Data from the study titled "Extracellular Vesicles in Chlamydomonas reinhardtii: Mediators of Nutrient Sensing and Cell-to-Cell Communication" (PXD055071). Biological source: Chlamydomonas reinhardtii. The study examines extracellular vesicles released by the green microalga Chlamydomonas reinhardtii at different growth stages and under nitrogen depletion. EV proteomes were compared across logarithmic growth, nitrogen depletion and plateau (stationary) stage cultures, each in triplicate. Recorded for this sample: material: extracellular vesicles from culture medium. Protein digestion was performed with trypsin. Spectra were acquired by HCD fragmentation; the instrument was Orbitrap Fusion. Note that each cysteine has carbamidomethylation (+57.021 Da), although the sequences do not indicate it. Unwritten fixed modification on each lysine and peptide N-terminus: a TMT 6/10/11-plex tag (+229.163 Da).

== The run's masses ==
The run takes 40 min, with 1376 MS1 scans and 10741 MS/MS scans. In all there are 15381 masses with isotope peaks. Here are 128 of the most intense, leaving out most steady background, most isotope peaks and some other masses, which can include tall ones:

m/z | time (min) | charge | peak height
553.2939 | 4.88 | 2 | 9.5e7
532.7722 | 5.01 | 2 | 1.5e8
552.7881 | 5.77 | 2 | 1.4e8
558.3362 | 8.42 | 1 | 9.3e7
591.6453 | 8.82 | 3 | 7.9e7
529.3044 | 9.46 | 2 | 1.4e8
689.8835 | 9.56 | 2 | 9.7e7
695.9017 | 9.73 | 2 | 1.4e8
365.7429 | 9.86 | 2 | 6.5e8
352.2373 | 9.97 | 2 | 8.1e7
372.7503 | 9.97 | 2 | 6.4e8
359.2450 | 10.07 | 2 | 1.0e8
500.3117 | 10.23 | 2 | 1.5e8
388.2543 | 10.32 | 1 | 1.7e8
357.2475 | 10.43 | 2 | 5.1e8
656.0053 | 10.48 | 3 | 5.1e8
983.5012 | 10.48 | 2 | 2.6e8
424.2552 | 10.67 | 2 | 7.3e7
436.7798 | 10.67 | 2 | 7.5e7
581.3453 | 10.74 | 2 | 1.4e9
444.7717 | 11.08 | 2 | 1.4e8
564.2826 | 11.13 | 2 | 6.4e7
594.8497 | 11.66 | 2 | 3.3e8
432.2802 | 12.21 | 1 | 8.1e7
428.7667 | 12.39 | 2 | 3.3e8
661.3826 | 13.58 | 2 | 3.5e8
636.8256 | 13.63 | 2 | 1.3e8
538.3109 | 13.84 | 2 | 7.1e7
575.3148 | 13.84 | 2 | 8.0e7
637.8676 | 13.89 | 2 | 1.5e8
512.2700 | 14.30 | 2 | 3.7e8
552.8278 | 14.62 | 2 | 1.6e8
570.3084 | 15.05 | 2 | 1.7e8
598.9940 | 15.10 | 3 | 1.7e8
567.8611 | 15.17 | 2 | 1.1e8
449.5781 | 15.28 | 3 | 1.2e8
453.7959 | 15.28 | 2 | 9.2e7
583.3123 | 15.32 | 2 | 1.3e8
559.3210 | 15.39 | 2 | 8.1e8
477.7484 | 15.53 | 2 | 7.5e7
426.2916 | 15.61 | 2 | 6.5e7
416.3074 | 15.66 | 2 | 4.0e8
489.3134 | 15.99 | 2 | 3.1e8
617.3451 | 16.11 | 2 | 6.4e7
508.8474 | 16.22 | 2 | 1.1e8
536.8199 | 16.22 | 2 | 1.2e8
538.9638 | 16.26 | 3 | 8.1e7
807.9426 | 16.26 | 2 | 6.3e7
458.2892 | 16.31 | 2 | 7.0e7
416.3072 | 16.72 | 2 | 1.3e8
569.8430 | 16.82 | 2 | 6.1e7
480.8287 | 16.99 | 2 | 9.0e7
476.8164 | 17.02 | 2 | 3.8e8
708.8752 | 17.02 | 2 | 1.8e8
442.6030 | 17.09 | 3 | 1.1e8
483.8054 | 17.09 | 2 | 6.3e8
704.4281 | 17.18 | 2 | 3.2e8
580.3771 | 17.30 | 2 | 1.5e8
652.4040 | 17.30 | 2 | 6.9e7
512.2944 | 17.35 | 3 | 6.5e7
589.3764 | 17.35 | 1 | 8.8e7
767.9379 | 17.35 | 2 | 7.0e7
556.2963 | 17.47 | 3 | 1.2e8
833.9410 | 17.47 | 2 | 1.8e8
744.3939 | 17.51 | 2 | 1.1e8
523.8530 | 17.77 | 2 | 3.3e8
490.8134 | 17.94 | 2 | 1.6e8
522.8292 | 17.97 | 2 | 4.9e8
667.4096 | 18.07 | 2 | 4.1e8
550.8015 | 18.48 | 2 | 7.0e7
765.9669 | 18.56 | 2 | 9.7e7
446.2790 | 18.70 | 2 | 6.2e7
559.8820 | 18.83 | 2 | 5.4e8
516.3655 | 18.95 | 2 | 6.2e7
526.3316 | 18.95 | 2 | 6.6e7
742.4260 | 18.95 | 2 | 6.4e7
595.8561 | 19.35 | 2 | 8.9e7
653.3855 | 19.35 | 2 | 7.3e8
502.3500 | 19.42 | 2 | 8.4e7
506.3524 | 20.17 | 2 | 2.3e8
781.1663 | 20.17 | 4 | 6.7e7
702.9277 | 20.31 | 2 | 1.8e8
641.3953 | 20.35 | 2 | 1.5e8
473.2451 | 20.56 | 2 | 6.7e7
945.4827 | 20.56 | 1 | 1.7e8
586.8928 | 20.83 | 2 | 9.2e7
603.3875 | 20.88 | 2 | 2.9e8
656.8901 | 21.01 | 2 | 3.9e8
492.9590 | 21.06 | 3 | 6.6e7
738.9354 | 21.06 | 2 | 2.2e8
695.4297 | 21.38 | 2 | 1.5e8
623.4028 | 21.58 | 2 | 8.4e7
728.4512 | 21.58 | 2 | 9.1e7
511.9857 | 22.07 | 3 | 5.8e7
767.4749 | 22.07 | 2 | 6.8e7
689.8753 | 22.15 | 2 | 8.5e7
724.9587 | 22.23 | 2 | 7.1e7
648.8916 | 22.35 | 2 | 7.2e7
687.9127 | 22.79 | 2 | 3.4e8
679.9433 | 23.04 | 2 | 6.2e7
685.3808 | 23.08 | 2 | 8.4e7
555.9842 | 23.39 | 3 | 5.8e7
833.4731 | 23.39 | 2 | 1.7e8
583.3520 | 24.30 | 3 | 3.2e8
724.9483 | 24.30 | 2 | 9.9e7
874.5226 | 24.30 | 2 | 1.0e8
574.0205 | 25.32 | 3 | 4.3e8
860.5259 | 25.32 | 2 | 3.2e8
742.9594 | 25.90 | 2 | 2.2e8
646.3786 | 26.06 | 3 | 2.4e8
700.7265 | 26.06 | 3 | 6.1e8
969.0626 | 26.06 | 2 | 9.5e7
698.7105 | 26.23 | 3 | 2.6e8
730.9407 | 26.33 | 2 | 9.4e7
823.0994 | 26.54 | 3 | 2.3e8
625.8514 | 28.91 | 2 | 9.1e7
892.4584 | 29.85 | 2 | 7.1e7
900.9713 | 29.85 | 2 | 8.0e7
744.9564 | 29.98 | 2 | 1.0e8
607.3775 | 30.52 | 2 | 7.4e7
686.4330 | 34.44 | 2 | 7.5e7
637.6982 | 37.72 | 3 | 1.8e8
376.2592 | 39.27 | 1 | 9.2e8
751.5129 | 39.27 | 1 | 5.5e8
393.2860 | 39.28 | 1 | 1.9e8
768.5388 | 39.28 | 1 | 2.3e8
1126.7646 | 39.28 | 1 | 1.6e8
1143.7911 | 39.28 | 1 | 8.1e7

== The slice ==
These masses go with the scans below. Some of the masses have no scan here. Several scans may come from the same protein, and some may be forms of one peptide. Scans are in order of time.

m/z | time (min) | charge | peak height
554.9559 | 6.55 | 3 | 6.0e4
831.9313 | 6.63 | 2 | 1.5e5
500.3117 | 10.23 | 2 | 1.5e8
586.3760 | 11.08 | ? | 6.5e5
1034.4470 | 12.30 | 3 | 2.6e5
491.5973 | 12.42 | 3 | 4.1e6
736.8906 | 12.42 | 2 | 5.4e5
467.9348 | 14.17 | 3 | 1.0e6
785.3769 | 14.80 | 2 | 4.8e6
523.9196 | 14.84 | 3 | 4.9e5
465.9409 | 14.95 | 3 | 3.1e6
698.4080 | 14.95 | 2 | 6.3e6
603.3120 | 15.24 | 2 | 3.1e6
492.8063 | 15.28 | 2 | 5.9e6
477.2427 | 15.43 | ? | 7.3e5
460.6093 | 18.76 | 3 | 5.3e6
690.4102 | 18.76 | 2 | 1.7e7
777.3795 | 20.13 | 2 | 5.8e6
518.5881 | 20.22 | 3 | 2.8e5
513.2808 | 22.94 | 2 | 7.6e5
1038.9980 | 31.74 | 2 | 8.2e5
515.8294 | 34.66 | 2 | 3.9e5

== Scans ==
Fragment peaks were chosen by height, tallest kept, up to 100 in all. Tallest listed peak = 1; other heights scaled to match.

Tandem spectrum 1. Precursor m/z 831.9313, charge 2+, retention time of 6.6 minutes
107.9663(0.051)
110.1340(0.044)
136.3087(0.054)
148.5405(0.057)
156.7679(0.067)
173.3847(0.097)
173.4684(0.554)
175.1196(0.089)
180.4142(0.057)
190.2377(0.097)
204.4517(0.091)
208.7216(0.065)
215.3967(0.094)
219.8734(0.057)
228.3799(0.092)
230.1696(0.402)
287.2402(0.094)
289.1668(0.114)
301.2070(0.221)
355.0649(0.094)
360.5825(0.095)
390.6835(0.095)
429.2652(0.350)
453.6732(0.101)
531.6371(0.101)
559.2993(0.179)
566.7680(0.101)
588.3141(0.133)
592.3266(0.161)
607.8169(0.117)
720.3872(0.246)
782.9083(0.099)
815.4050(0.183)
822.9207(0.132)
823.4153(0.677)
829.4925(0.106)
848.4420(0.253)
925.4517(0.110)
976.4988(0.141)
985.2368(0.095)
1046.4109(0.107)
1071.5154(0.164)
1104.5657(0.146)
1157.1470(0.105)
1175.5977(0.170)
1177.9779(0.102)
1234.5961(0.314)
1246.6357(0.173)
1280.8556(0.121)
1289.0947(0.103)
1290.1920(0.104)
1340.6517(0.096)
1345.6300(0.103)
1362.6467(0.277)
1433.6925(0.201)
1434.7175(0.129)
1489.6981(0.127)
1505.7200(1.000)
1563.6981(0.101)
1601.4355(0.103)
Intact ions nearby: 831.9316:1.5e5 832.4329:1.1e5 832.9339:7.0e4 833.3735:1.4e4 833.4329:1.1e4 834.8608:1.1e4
Interpreted peaks:
mz,ion
175.1196,y1
230.1696,whole tag
289.1668,y3
301.2070,b1
429.2652,b2
559.2993,y7
592.3266,b3
720.3872,b4
815.4050,y9
822.9207,p-H2O^2
823.4153,p-NH3^2
848.4420,b5
976.4988,b6
1071.5154,y11
1104.5657,b7
1175.5977,b8
1234.5961,y12
1246.6357,b9
1345.6300,y13-NH3
1362.6467,y13
Proposed peptides: {"AQYQQQQAAGAGGR": "99%"}

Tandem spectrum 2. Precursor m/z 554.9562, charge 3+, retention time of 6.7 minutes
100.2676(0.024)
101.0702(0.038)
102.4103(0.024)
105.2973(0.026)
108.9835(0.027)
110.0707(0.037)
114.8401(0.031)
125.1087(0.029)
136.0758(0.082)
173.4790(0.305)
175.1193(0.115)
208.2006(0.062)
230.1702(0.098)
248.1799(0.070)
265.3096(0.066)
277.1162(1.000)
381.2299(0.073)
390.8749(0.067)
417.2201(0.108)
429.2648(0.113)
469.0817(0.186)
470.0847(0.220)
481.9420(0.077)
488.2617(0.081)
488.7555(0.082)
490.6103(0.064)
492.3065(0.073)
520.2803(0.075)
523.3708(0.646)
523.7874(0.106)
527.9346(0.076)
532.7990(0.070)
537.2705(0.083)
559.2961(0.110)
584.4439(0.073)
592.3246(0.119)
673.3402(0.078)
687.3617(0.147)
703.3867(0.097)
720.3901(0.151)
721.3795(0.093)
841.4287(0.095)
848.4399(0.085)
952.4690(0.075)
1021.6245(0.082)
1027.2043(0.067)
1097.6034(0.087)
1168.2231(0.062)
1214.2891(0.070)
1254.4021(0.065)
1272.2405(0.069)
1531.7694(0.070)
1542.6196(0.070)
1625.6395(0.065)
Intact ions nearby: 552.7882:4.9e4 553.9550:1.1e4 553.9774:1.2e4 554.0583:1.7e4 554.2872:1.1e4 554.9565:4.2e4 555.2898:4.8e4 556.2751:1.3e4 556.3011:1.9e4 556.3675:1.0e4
The same neutral mass as scan 1, in a different charge state and at about the same time. Recurring here: scan 1's b2, b3, b4, b5, y1 and y7.
Interpreted peaks:
mz,ion
101.0702,Imm-Q
136.0758,Imm-Y
175.1193,y1
230.1702,whole tag
417.2201,y5
429.2648,b2
488.2617,y6
559.2961,y7
592.3246,b3
687.3617,y8
720.3901,b4
848.4399,b5
Proposed peptides: {"AQYQQQQAAGAGGR": "99%"}

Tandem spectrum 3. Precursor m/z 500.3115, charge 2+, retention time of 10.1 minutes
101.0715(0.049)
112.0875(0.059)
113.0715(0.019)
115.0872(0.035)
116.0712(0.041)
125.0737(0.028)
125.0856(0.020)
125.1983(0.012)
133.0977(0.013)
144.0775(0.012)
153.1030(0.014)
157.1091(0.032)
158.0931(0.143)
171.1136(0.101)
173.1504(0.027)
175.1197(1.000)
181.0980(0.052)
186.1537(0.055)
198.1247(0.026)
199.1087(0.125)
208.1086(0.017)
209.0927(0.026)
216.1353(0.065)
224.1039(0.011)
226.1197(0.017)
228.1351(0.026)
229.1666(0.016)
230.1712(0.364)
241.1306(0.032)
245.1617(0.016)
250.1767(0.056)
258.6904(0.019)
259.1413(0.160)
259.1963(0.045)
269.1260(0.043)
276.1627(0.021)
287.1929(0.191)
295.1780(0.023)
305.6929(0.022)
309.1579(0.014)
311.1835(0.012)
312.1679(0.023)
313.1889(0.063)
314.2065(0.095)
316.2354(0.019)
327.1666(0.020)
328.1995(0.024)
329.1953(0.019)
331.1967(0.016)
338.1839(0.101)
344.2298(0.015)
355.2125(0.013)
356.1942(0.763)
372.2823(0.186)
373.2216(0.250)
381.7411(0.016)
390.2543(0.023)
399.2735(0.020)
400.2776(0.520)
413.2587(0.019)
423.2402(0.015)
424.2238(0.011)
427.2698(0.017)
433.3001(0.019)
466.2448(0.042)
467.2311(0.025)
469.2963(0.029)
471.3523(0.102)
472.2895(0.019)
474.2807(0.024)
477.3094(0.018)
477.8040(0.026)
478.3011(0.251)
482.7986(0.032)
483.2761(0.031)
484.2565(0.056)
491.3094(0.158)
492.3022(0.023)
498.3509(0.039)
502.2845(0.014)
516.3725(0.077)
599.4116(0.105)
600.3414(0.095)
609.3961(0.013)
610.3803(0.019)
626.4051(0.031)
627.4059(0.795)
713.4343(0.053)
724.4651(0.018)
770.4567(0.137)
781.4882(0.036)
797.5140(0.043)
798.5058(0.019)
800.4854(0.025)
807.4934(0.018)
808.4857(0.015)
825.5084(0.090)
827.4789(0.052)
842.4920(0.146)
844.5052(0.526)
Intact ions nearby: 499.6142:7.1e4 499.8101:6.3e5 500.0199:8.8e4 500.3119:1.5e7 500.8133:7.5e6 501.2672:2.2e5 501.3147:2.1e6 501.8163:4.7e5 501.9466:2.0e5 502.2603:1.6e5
Interpreted peaks:
mz,ion
101.0715,Imm-Q
112.0875,Imm-R-NH3
157.1091,y1-H2O
158.0931,y1-NH3
171.1136,internal PT-CO
175.1197,y1
181.0980,internal PT-H2O
198.1247,internal QP-CO
199.1087,internal PT
226.1197,internal QP
228.1351,internal VQ
230.1712,whole tag
259.1413,y2-NH3
259.1963,a1
287.1929,b1
309.1579,internal QPT-H2O
327.1666,internal QPT
355.2125,y3-H2O
356.1942,y3-NH3
372.2823,a2
373.2216,y3
400.2776,b2
471.3523,a3
484.2565,y4-NH3
491.3094,p-H2O^2
599.4116,a4
609.3961,b4-H2O
610.3803,b4-NH3
627.4059,b4
713.4343,y6
724.4651,b5
797.5140,a6
807.4934,b6-H2O
808.4857,b6-NH3
825.5084,b6
Proposed peptides: {"GLVQPTR": "75%"}

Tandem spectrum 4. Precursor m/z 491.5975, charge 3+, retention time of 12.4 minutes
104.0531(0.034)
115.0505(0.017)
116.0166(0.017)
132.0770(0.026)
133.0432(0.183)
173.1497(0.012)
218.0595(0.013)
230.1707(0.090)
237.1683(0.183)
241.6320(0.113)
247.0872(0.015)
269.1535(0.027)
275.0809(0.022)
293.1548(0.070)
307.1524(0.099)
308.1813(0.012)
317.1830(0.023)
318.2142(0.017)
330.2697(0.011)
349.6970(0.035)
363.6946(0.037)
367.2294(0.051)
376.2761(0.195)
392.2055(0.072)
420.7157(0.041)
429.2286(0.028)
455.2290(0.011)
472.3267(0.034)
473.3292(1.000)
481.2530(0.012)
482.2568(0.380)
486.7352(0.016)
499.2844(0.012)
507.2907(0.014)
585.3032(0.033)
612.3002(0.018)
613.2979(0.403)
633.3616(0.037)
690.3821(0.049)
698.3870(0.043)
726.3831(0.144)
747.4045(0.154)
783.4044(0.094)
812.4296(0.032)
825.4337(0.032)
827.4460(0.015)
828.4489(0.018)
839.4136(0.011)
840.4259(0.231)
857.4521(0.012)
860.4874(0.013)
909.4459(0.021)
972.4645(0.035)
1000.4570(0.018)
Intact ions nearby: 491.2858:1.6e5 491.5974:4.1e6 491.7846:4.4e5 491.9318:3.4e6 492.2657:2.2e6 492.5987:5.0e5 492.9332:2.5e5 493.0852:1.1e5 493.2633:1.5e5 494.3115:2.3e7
Interpreted peaks:
mz,ion
104.0531,Imm-M
115.0505,internal GG
133.0432,Imm-C(cam)
218.0595,internal GC
230.1707,whole tag
237.1683,y2^2
241.6320,b2^2
275.0809,internal GGC
307.1524,b3^2
317.1830,y3^2
363.6946,b4^2
367.2294,b1
376.2761,y1
392.2055,b5^2
420.7157,b6^2
473.3292,y2
482.2568,b2
585.3032,a3
613.2979,b3
633.3616,y3
690.3821,y4
698.3870,a4
726.3831,b4
747.4045,y5
783.4044,b5
812.4296,a6
840.4259,b6
860.4874,y6
972.4645,a7
1000.4570,b7
Proposed peptides: {"HN[+0.9840]MLGGCPK": "99%"}

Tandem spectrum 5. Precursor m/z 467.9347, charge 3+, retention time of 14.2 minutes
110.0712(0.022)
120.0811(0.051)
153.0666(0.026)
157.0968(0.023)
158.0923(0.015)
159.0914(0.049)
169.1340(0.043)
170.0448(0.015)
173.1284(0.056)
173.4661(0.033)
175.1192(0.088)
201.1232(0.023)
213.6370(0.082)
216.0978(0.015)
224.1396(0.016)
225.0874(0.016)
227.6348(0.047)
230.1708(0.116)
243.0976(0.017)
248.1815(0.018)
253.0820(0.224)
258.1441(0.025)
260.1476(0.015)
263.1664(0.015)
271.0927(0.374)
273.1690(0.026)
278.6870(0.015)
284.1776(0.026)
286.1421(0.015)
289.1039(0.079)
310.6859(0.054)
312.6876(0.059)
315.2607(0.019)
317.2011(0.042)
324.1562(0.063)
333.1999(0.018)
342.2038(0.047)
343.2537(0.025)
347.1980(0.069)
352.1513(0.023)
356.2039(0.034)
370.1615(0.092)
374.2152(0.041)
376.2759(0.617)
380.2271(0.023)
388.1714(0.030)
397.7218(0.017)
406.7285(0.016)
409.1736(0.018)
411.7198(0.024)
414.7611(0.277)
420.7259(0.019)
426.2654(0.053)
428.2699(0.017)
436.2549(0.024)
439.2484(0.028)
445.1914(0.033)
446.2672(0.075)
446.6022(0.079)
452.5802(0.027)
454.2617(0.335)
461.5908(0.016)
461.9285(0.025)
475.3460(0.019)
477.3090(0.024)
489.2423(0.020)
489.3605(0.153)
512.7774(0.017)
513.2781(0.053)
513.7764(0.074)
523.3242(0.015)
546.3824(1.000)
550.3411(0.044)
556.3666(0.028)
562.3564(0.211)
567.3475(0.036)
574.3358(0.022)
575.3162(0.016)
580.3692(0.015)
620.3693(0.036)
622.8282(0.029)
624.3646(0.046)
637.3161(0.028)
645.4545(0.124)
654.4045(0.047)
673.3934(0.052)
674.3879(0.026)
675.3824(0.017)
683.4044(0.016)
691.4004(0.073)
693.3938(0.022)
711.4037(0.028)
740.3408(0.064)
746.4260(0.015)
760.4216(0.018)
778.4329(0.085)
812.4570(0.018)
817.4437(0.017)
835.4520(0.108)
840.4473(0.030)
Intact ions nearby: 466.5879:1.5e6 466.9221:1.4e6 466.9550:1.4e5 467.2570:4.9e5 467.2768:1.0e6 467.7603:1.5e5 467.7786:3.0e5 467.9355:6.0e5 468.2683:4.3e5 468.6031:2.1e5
Interpreted peaks:
mz,ion
110.0712,Imm-H
159.0914,Imm-W
227.6348,b2^2
230.1708,whole tag
258.1441,internal LGS
273.1690,y2-NH3^2
284.1776,b3^2
312.6876,b4^2
317.2011,b1
347.1980,b5-H2O^2
356.2039,b5^2
376.2759,y1
411.7198,b6-H2O^2
420.7259,b6^2
426.2654,a2
436.2549,b2-H2O
454.2617,b2
461.9285,p-H2O^3
562.3564,y2
567.3475,b3
624.3646,b4
673.3934,y3-H2O
683.4044,a5
691.4004,y3
693.3938,b5-H2O
711.4037,b5
760.4216,y4-H2O
778.4329,y4
817.4437,y5-H2O
835.4520,y5
840.4473,b6
Proposed peptides: {"SHLGSEWK": "99%"}

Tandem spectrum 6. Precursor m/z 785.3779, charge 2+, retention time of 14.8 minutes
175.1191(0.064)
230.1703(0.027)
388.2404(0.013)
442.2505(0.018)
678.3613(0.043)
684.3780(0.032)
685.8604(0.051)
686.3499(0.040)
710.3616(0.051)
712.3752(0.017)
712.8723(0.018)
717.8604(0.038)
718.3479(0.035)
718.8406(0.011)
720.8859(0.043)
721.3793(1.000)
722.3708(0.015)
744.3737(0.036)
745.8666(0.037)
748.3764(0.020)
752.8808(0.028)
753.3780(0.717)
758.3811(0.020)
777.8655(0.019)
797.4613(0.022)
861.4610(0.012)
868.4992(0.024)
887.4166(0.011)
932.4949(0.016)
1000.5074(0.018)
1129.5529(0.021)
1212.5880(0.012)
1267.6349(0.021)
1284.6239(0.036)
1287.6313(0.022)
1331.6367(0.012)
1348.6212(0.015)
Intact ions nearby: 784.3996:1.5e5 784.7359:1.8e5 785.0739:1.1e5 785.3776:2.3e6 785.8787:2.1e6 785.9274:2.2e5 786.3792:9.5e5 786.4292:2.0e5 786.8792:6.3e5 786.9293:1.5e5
Interpreted peaks:
mz,ion
175.1191,y1
230.1703,whole tag
442.2505,b2-CH4SO
684.3780,b4-CH4SO
748.3764,b4
753.3780,p-CH4SO^2
758.3811,y7-CH4SO
797.4613,b5-CH4SO
861.4610,b5
868.4992,b6-CH4SO
887.4166,y8-CH4SO
932.4949,b6
1000.5074,y9-CH4SO
1129.5529,y10-CH4SO
1331.6367,b10-CH4SO
Proposed peptides: {"M[+15.9949]ELELAM[+15.9949]NSDR": "90%"}

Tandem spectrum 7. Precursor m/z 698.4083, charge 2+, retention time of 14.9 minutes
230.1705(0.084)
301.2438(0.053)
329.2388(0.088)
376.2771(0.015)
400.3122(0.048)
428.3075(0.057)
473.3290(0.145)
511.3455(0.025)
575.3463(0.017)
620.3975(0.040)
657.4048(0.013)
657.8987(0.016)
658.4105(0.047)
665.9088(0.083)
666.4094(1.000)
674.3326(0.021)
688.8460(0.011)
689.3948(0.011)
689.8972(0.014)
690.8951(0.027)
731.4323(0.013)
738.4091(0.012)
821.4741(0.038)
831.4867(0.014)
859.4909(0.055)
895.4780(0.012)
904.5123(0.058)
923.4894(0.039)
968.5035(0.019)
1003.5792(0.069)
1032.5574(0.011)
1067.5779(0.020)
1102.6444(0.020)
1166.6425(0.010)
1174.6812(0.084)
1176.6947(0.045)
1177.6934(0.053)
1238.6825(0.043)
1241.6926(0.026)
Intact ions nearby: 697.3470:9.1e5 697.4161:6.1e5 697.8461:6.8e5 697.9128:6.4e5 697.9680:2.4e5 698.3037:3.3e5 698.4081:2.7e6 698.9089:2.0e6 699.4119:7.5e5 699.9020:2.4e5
Interpreted peaks:
mz,ion
230.1705,whole tag
301.2438,a1
329.2388,b1
376.2771,y1
400.3122,a2
428.3075,b2
473.3290,y2
511.3455,b3-CH4SO
575.3463,b3
658.4105,y4
666.4094,p-CH4SO^2
689.8972,p-NH3^2
731.4323,b5-CH4SO
738.4091,b4
821.4741,y5
859.4909,b6-CH4SO
904.5123,y6-CH4SO
923.4894,b6
968.5035,y6
1003.5792,y7-CH4SO
1067.5779,y7
Proposed peptides: {"VVM[+15.9949]YGQPK": "99%"}

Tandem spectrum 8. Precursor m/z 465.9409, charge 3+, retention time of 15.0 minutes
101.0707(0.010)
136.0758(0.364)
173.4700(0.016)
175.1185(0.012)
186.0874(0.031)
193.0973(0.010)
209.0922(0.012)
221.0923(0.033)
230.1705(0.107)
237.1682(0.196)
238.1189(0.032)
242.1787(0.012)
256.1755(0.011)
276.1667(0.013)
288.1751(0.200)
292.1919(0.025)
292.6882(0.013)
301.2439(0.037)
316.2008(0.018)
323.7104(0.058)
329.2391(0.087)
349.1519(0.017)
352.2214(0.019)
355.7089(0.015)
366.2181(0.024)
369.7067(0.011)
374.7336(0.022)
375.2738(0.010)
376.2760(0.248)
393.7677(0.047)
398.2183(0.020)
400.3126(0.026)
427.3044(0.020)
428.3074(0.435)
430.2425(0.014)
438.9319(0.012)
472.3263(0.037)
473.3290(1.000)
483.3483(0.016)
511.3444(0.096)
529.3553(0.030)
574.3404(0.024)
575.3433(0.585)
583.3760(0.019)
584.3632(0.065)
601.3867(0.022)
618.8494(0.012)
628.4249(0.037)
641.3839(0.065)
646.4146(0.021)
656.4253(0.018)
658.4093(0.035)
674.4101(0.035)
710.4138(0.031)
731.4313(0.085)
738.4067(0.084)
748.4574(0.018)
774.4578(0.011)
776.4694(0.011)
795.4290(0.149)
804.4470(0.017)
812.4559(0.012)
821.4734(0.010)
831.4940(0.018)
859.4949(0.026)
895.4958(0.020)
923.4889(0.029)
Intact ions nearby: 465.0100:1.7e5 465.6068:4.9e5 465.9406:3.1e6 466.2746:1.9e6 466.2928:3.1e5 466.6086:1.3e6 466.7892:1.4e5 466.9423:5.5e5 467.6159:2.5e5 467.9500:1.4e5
Same neutral mass as scan 7, at another charge and at about the same time. Shared peaks include scan 7's b2, b3, b4, b6, y1, y2, y4 and y5.
Interpreted peaks:
mz,ion
101.0707,Imm-Q
136.0758,Imm-Y
186.0874,internal GQ
193.0973,internal YG-CO
221.0923,internal YG
230.1705,whole tag
237.1682,y2^2
301.2439,a1
329.2391,b1
349.1519,internal YGQ
376.2760,y1
400.3126,a2
428.3074,b2
473.3290,y2
511.3444,b3-CH4SO
575.3433,b3
583.3760,y3-H2O
584.3632,y3-NH3
601.3867,y3
641.3839,y4-NH3
658.4093,y4
674.4101,b4-CH4SO
710.4138,a4
731.4313,b5-CH4SO
738.4067,b4
795.4290,b5
804.4470,y5-NH3
821.4734,y5
895.4958,a6
923.4889,b6
Proposed peptides: {"VVM[+15.9949]YGQPK": "99%"}

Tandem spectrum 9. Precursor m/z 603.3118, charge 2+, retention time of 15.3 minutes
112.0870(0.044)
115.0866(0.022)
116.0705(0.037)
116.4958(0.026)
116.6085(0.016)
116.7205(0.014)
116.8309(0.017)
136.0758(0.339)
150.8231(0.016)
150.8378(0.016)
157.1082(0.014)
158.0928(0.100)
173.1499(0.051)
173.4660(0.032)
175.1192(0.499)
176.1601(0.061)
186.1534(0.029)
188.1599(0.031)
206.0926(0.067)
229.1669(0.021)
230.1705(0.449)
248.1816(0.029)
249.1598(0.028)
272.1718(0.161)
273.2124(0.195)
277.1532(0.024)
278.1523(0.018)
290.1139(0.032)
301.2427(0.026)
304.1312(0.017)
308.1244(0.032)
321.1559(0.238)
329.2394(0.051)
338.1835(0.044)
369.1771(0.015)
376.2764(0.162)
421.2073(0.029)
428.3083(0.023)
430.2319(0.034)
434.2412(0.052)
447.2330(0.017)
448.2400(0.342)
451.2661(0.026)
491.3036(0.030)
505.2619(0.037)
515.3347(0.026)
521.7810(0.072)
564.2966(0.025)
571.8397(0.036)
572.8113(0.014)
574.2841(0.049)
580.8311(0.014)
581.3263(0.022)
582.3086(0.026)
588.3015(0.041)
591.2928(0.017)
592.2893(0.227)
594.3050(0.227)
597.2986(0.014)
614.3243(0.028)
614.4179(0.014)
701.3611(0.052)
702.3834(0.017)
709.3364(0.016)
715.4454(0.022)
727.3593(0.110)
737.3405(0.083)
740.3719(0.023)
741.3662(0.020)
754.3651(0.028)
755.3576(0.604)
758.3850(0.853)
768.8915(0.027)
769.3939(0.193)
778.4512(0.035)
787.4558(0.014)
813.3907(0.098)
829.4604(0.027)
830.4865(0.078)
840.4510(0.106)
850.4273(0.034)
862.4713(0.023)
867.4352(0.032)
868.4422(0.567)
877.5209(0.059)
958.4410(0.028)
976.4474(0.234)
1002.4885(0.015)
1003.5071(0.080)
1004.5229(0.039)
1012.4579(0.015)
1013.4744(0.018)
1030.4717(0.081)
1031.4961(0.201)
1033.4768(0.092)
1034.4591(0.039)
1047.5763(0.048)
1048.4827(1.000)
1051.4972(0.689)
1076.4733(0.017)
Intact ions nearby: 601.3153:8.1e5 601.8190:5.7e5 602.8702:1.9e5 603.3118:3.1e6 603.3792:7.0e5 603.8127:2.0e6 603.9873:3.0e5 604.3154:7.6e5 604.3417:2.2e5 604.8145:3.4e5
Interpreted peaks:
mz,ion
112.0870,Imm-R-NH3
136.0758,Imm-Y
157.1082,y1-H2O
158.0928,y1-NH3
175.1192,y1
230.1705,whole tag
249.1598,internal YL-CO
277.1532,internal YL
290.1139,internal GSY-H2O
308.1244,internal GSY
321.1559,y2-NH3
338.1835,y2
421.2073,internal GSYL
434.2412,y3-NH3
448.2400,b1
451.2661,y3
505.2619,b2
564.2966,a3
574.2841,b3-H2O
592.2893,b3
594.3050,p-H2O^2
597.2986,y4-NH3
614.3243,y4
701.3611,y5
727.3593,a4
737.3405,b4-H2O
740.3719,y6-H2O
755.3576,b4
758.3850,y6
840.4510,a5
850.4273,b5-H2O
868.4422,b5
1003.5071,a6
1031.4961,b6
Proposed peptides: {"W[+31.9898]GSYLYR": "90%"}

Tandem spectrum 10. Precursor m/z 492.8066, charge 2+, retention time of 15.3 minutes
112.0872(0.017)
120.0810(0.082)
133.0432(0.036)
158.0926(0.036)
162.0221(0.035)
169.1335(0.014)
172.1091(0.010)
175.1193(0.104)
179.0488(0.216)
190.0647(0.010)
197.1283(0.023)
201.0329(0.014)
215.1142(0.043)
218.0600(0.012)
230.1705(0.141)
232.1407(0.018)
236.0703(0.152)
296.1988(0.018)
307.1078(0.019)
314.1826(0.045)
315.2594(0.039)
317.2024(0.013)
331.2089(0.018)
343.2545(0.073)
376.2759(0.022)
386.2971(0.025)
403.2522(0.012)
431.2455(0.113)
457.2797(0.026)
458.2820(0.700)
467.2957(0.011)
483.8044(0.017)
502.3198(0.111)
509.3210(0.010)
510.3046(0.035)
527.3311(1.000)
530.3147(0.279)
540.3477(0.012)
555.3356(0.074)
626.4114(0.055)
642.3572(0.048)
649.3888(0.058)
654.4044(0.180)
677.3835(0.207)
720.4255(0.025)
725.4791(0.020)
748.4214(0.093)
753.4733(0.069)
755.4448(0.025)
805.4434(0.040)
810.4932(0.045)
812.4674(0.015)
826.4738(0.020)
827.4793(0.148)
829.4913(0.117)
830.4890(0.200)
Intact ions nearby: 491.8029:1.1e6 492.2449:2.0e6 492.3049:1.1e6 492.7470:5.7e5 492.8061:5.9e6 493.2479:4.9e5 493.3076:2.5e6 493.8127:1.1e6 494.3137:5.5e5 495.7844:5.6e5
Interpreted peaks:
mz,ion
112.0872,Imm-R-NH3
158.0926,y1-NH3
169.1335,internal PV-CO
175.1193,y1
197.1283,internal PV
215.1142,y2-NH3
230.1705,whole tag
232.1407,y2
296.1988,internal PVV
314.1826,y3-NH3
315.2594,a1
331.2089,y3
343.2545,b1
458.2820,b2
483.8044,p-H2O^2
510.3046,y5-NH3
527.3311,y5
555.3356,b3
626.4114,a4
642.3572,y6
654.4044,b4
725.4791,a5
753.4733,b5
810.4932,b6
Proposed peptides: {"LDPVVGR": "85%", "IDPVVGR": "10%"}
Leucine and isoleucine cannot be told apart here.

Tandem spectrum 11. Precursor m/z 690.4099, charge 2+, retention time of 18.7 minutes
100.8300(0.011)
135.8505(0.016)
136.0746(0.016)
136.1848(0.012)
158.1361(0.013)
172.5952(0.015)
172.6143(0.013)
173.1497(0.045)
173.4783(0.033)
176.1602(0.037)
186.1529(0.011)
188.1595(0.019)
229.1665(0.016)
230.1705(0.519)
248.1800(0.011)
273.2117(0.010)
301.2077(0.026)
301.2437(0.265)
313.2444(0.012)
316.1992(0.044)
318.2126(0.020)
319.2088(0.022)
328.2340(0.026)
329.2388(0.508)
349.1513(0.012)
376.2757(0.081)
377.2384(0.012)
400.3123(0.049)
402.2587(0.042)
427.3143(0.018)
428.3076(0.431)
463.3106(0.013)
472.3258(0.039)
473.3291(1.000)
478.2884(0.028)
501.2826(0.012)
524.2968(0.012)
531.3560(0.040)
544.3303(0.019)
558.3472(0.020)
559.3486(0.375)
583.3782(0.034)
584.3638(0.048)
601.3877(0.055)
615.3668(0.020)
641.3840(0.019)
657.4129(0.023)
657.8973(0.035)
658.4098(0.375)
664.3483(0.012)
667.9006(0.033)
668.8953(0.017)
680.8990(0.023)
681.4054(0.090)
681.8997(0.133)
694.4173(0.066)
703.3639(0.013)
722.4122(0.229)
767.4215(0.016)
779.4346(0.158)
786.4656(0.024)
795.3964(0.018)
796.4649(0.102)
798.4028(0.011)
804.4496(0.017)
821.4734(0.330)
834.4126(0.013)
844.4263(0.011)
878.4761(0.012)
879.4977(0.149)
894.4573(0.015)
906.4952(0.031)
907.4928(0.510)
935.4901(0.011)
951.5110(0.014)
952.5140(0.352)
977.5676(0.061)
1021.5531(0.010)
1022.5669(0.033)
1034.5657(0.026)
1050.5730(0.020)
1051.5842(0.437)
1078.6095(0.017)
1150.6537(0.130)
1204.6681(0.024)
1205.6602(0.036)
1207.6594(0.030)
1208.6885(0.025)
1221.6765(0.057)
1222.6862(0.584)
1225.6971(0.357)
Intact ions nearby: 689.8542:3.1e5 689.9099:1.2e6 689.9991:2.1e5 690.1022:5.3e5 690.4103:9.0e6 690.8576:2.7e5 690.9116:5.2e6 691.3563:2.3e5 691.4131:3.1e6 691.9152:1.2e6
Relative to scan 8, this peptide measures about 16.00 Da lighter. Shared peaks include that scan's b1, b2, y1, y2, y3, y4 and y5. Shifted by that mass: scan 8's b3 to 559.3486, b4 to 722.4122, b5 to 779.4346, b6 to 907.4928.
Interpreted peaks:
mz,ion
136.0746,Imm-Y
230.1705,whole tag
301.2437,a1
329.2388,b1
349.1513,internal YGQ
376.2757,y1
400.3123,a2
428.3076,b2
473.3291,y2
531.3560,a3
559.3486,b3
583.3782,y3-H2O
584.3638,y3-NH3
601.3877,y3
641.3840,y4-NH3
658.4098,y4
681.4054,p-H2O^2
681.8997,p-NH3^2
694.4173,a4
722.4122,b4
779.4346,b5
804.4496,y5-NH3
821.4734,y5
879.4977,a6
907.4928,b6
935.4901,y6-NH3
952.5140,y6
1034.5657,y7-NH3
1051.5842,y7
Proposed peptides: {"VVMYGQPK": "99%"}

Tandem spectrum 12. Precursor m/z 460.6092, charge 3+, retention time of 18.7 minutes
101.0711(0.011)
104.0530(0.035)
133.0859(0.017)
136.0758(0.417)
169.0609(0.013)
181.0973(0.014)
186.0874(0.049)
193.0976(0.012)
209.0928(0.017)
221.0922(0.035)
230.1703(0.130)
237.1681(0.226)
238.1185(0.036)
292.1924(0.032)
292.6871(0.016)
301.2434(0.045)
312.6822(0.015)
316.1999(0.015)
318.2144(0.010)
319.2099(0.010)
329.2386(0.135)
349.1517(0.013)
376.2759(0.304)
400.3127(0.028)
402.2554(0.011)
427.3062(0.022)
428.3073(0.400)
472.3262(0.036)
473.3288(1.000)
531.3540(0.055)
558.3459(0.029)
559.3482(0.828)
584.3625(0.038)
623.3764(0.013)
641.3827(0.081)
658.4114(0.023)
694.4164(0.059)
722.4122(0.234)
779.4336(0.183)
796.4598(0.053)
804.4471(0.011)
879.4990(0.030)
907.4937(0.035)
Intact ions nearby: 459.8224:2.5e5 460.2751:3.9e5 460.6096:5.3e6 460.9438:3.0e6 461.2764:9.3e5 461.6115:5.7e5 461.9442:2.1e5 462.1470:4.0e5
Same neutral mass as scan 11, at another charge and at about the same time. The peaks in common include that scan's b2, b3, b4, b5, b6, y1, y2 and y4.
Interpreted peaks:
mz,ion
101.0711,Imm-Q
104.0530,Imm-M
136.0758,Imm-Y
186.0874,internal GQ
193.0976,internal YG-CO
221.0922,internal YG
230.1703,whole tag
237.1681,y2^2
292.6871,y3-NH3^2
301.2434,a1
329.2386,b1
349.1517,internal YGQ
376.2759,y1
400.3127,a2
428.3073,b2
473.3288,y2
531.3540,a3
559.3482,b3
584.3625,y3-NH3
641.3827,y4-NH3
658.4114,y4
694.4164,a4
722.4122,b4
779.4336,b5
804.4471,y5-NH3
879.4990,a6
907.4937,b6
Proposed peptides: {"VVMYGQPK": "99%"}

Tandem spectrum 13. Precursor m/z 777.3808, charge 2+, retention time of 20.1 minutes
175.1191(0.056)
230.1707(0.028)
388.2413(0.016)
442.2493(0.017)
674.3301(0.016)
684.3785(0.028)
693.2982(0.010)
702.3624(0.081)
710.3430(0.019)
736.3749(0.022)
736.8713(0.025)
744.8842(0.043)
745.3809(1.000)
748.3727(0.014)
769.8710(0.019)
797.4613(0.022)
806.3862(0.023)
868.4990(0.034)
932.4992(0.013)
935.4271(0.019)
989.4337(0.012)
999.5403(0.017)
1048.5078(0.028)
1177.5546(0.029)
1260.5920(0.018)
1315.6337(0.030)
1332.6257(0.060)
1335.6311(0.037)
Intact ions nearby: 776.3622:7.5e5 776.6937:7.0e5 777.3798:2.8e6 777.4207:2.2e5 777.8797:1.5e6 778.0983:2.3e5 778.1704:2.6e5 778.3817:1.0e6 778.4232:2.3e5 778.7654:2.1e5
Compared with scan 6, this peptide measures about 15.99 Da lighter. Shared peaks include scan 6's b4, b6 and y1.
Interpreted peaks:
mz,ion
175.1191,y1
230.1707,whole tag
442.2493,b2-CH4SO
684.3785,b4-CH4SO
693.2982,y6
745.3809,p-CH4SO^2
748.3727,b4
797.4613,b5-CH4SO
806.3862,y7
868.4990,b6-CH4SO
932.4992,b6
935.4271,y8
999.5403,b7-CH4SO
1048.5078,y9
1177.5546,y10
1315.6337,b10-CH4SO
Proposed peptides: {"M[+15.9949]ELELAMNSDR": "90%"}

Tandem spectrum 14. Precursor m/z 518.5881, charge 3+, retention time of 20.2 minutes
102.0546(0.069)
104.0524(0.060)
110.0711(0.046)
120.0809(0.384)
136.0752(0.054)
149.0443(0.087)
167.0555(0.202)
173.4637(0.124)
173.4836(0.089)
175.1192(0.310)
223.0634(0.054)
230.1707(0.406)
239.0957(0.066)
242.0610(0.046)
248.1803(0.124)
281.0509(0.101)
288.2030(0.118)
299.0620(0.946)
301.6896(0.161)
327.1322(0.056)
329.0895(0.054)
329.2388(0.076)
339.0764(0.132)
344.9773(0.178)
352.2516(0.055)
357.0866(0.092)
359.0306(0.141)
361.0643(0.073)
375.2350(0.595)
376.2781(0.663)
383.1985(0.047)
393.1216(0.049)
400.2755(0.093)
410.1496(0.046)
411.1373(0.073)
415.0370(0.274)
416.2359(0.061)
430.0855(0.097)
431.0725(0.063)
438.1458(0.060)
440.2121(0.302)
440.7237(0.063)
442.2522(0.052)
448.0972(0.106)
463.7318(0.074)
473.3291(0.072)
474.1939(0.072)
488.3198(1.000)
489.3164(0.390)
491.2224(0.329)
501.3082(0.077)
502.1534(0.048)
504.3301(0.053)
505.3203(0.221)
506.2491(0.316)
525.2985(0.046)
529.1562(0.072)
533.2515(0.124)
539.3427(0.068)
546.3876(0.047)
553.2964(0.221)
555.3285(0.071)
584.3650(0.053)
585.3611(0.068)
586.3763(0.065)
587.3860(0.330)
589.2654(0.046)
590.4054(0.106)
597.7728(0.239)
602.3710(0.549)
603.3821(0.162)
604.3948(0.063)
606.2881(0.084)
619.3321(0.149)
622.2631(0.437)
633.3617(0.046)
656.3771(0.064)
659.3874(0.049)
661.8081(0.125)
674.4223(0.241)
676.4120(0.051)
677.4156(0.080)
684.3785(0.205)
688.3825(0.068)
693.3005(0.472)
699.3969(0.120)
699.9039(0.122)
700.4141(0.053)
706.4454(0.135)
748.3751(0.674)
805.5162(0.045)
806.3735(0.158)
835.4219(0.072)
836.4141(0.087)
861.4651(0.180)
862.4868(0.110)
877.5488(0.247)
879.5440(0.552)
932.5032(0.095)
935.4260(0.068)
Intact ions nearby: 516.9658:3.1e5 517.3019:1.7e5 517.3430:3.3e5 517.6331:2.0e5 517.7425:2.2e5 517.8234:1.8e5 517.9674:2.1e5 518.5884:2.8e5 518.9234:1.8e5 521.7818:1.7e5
Same neutral mass as scan 13, at another charge and at about the same time. Shared peaks include that scan's b4, b6, y1, y6 and y8.
Interpreted peaks:
mz,ion
102.0546,Imm-E
104.0524,Imm-M
175.1192,y1
230.1707,whole tag
442.2522,b2-CH4SO
474.1939,y4-NH3
491.2224,y4
506.2491,b2
619.3321,b3
622.2631,y5
684.3785,b4-CH4SO
693.3005,y6
748.3751,b4
861.4651,b5
932.5032,b6
935.4260,y8
Proposed peptides: {"M[+15.9949]ELELAMNSDR": "99%"}

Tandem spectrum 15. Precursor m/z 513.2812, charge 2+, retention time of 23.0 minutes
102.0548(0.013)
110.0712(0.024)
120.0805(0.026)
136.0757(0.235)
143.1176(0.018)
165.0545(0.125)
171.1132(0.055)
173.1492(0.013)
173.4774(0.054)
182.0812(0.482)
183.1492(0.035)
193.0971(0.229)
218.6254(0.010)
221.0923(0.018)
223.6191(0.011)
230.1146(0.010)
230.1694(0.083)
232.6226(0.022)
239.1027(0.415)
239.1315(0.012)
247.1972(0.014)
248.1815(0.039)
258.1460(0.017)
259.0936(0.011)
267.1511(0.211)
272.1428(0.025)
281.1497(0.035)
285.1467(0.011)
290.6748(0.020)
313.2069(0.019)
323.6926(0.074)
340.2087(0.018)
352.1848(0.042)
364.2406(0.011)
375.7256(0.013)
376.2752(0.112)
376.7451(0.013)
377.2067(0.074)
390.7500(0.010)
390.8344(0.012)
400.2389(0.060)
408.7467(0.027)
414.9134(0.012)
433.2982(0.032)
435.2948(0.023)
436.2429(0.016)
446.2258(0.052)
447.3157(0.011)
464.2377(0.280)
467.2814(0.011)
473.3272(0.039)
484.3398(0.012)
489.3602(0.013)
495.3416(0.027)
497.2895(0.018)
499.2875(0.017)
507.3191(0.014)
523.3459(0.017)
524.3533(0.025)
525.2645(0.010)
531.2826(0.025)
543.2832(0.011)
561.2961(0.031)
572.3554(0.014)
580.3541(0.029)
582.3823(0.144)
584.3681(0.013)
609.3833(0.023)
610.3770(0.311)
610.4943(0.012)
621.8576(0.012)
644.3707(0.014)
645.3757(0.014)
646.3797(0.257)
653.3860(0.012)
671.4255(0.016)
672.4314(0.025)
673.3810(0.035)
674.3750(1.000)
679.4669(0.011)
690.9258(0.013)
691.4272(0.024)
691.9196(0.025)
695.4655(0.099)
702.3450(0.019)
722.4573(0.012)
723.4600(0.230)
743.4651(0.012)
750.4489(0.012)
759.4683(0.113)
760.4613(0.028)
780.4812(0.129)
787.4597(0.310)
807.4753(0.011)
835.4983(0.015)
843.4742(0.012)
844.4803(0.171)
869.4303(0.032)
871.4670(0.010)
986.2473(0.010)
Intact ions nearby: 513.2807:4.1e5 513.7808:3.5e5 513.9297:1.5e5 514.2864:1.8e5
Interpreted peaks:
mz,ion
136.0757,Imm-Y
143.1176,internal LG-CO
171.1132,internal LG
182.0812,y1
221.0923,y2-H2O
230.1694,whole tag
239.1027,y2
352.1848,y3
377.2067,b1
400.2389,b2-CH4SO
436.2429,a2
446.2258,b2-H2O
464.2377,b2
497.2895,b3-CH4SO
543.2832,b3-H2O
561.2961,b3
610.3770,b4-CH4SO
646.3797,a4
674.3750,b4
723.4600,b5-CH4SO
759.4683,a5
780.4812,b6-CH4SO
787.4597,b5
844.4803,b6
Proposed peptides: {"M[+15.9949]SPILGY": "99%"}

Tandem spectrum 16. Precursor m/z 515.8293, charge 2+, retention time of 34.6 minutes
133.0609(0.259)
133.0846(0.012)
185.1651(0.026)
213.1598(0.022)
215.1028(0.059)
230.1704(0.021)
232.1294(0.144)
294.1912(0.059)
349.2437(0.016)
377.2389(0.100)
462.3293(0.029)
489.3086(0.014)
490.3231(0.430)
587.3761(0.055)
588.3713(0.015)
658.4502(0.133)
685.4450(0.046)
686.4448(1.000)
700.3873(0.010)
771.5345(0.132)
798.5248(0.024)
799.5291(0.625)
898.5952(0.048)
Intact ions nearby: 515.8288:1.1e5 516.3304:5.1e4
Interpreted peaks:
mz,ion
133.0609,y1
185.1651,internal VI-CO
213.1598,internal VI
215.1028,y2-NH3
230.1704,whole tag
232.1294,y2
349.2437,a1
377.2389,b1
462.3293,a2
490.3231,b2
587.3761,b3
658.4502,a4
686.4448,b4
771.5345,a5
799.5291,b5
898.5952,b6
Proposed peptides: {"FLPVIVN": "99%"}

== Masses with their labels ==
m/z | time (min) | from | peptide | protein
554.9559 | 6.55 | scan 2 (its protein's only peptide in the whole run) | AQYQQQQAAGAGGR | RNA helicase (A0A2K3D6Z4) (rests on one peptide)
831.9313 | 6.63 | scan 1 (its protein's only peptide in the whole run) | AQYQQQQAAGAGGR | RNA helicase (A0A2K3D6Z4) (rests on one peptide)
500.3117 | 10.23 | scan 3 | GLVQPTR (uncertain) | Glutathione S-transferase class-mu 26 kDa isozyme (P08515), if the peptide is right
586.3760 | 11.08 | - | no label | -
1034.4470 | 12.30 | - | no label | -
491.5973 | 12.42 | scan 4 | HN[+0.9840]MLGGCPK | Glutathione S-transferase class-mu 26 kDa isozyme (P08515)
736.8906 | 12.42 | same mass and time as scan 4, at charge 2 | HN[+0.9840]MLGGCPK | Glutathione S-transferase class-mu 26 kDa isozyme (P08515)
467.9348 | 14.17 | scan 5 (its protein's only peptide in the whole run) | SHLGSEWK | Uncharacterized protein (A8IJQ4) (rests on one peptide)
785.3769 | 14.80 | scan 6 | M[+15.9949]ELELAM[+15.9949]NSDR | Fibrocystin-L (A0A2K3DKH4)
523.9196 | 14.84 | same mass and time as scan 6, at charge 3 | M[+15.9949]ELELAM[+15.9949]NSDR | Fibrocystin-L (A0A2K3DKH4)
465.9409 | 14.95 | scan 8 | VVM[+15.9949]YGQPK | Fibrocystin-L (A0A2K3DKH4)
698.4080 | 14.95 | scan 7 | VVM[+15.9949]YGQPK | Fibrocystin-L (A0A2K3DKH4)
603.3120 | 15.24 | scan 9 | W[+31.9898]GSYLYR | Fibrocystin-L (A0A2K3DKH4)
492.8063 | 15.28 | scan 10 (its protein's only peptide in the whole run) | LDPVVGR | Clp R domain-containing protein (A0A2K3CMT5) (rests on one peptide)
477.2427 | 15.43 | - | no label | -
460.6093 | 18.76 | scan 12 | VVMYGQPK | Fibrocystin-L (A0A2K3DKH4)
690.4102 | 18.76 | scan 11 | VVMYGQPK | Fibrocystin-L (A0A2K3DKH4)
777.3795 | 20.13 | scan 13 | M[+15.9949]ELELAMNSDR | Fibrocystin-L (A0A2K3DKH4)
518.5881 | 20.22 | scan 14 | M[+15.9949]ELELAMNSDR | Fibrocystin-L (A0A2K3DKH4)
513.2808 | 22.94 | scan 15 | M[+15.9949]SPILGY | Glutathione S-transferase class-mu 26 kDa isozyme (P08515)
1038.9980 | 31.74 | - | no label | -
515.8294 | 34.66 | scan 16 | FLPVIVN | Fibrocystin-L (A0A2K3DKH4)

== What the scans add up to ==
- Scans 4 and 15: 2 peptides of Glutathione S-transferase class-mu 26 kDa isozyme (P08515, Schistosoma japonicum). These scans cover residues 1-7 and 79-87 of its 218 residues. Scan 3 may belong here too.
- Scans 6, 7, 8, 9, 11, 12, 13, 14 and 16: 4 peptides of Fibrocystin-L (CHLRE_07g340450v5, A0A2K3DKH4). These scans cover residues 186-192, 600-610, 1976-1982 and 2422-2429 of its 4952 residues.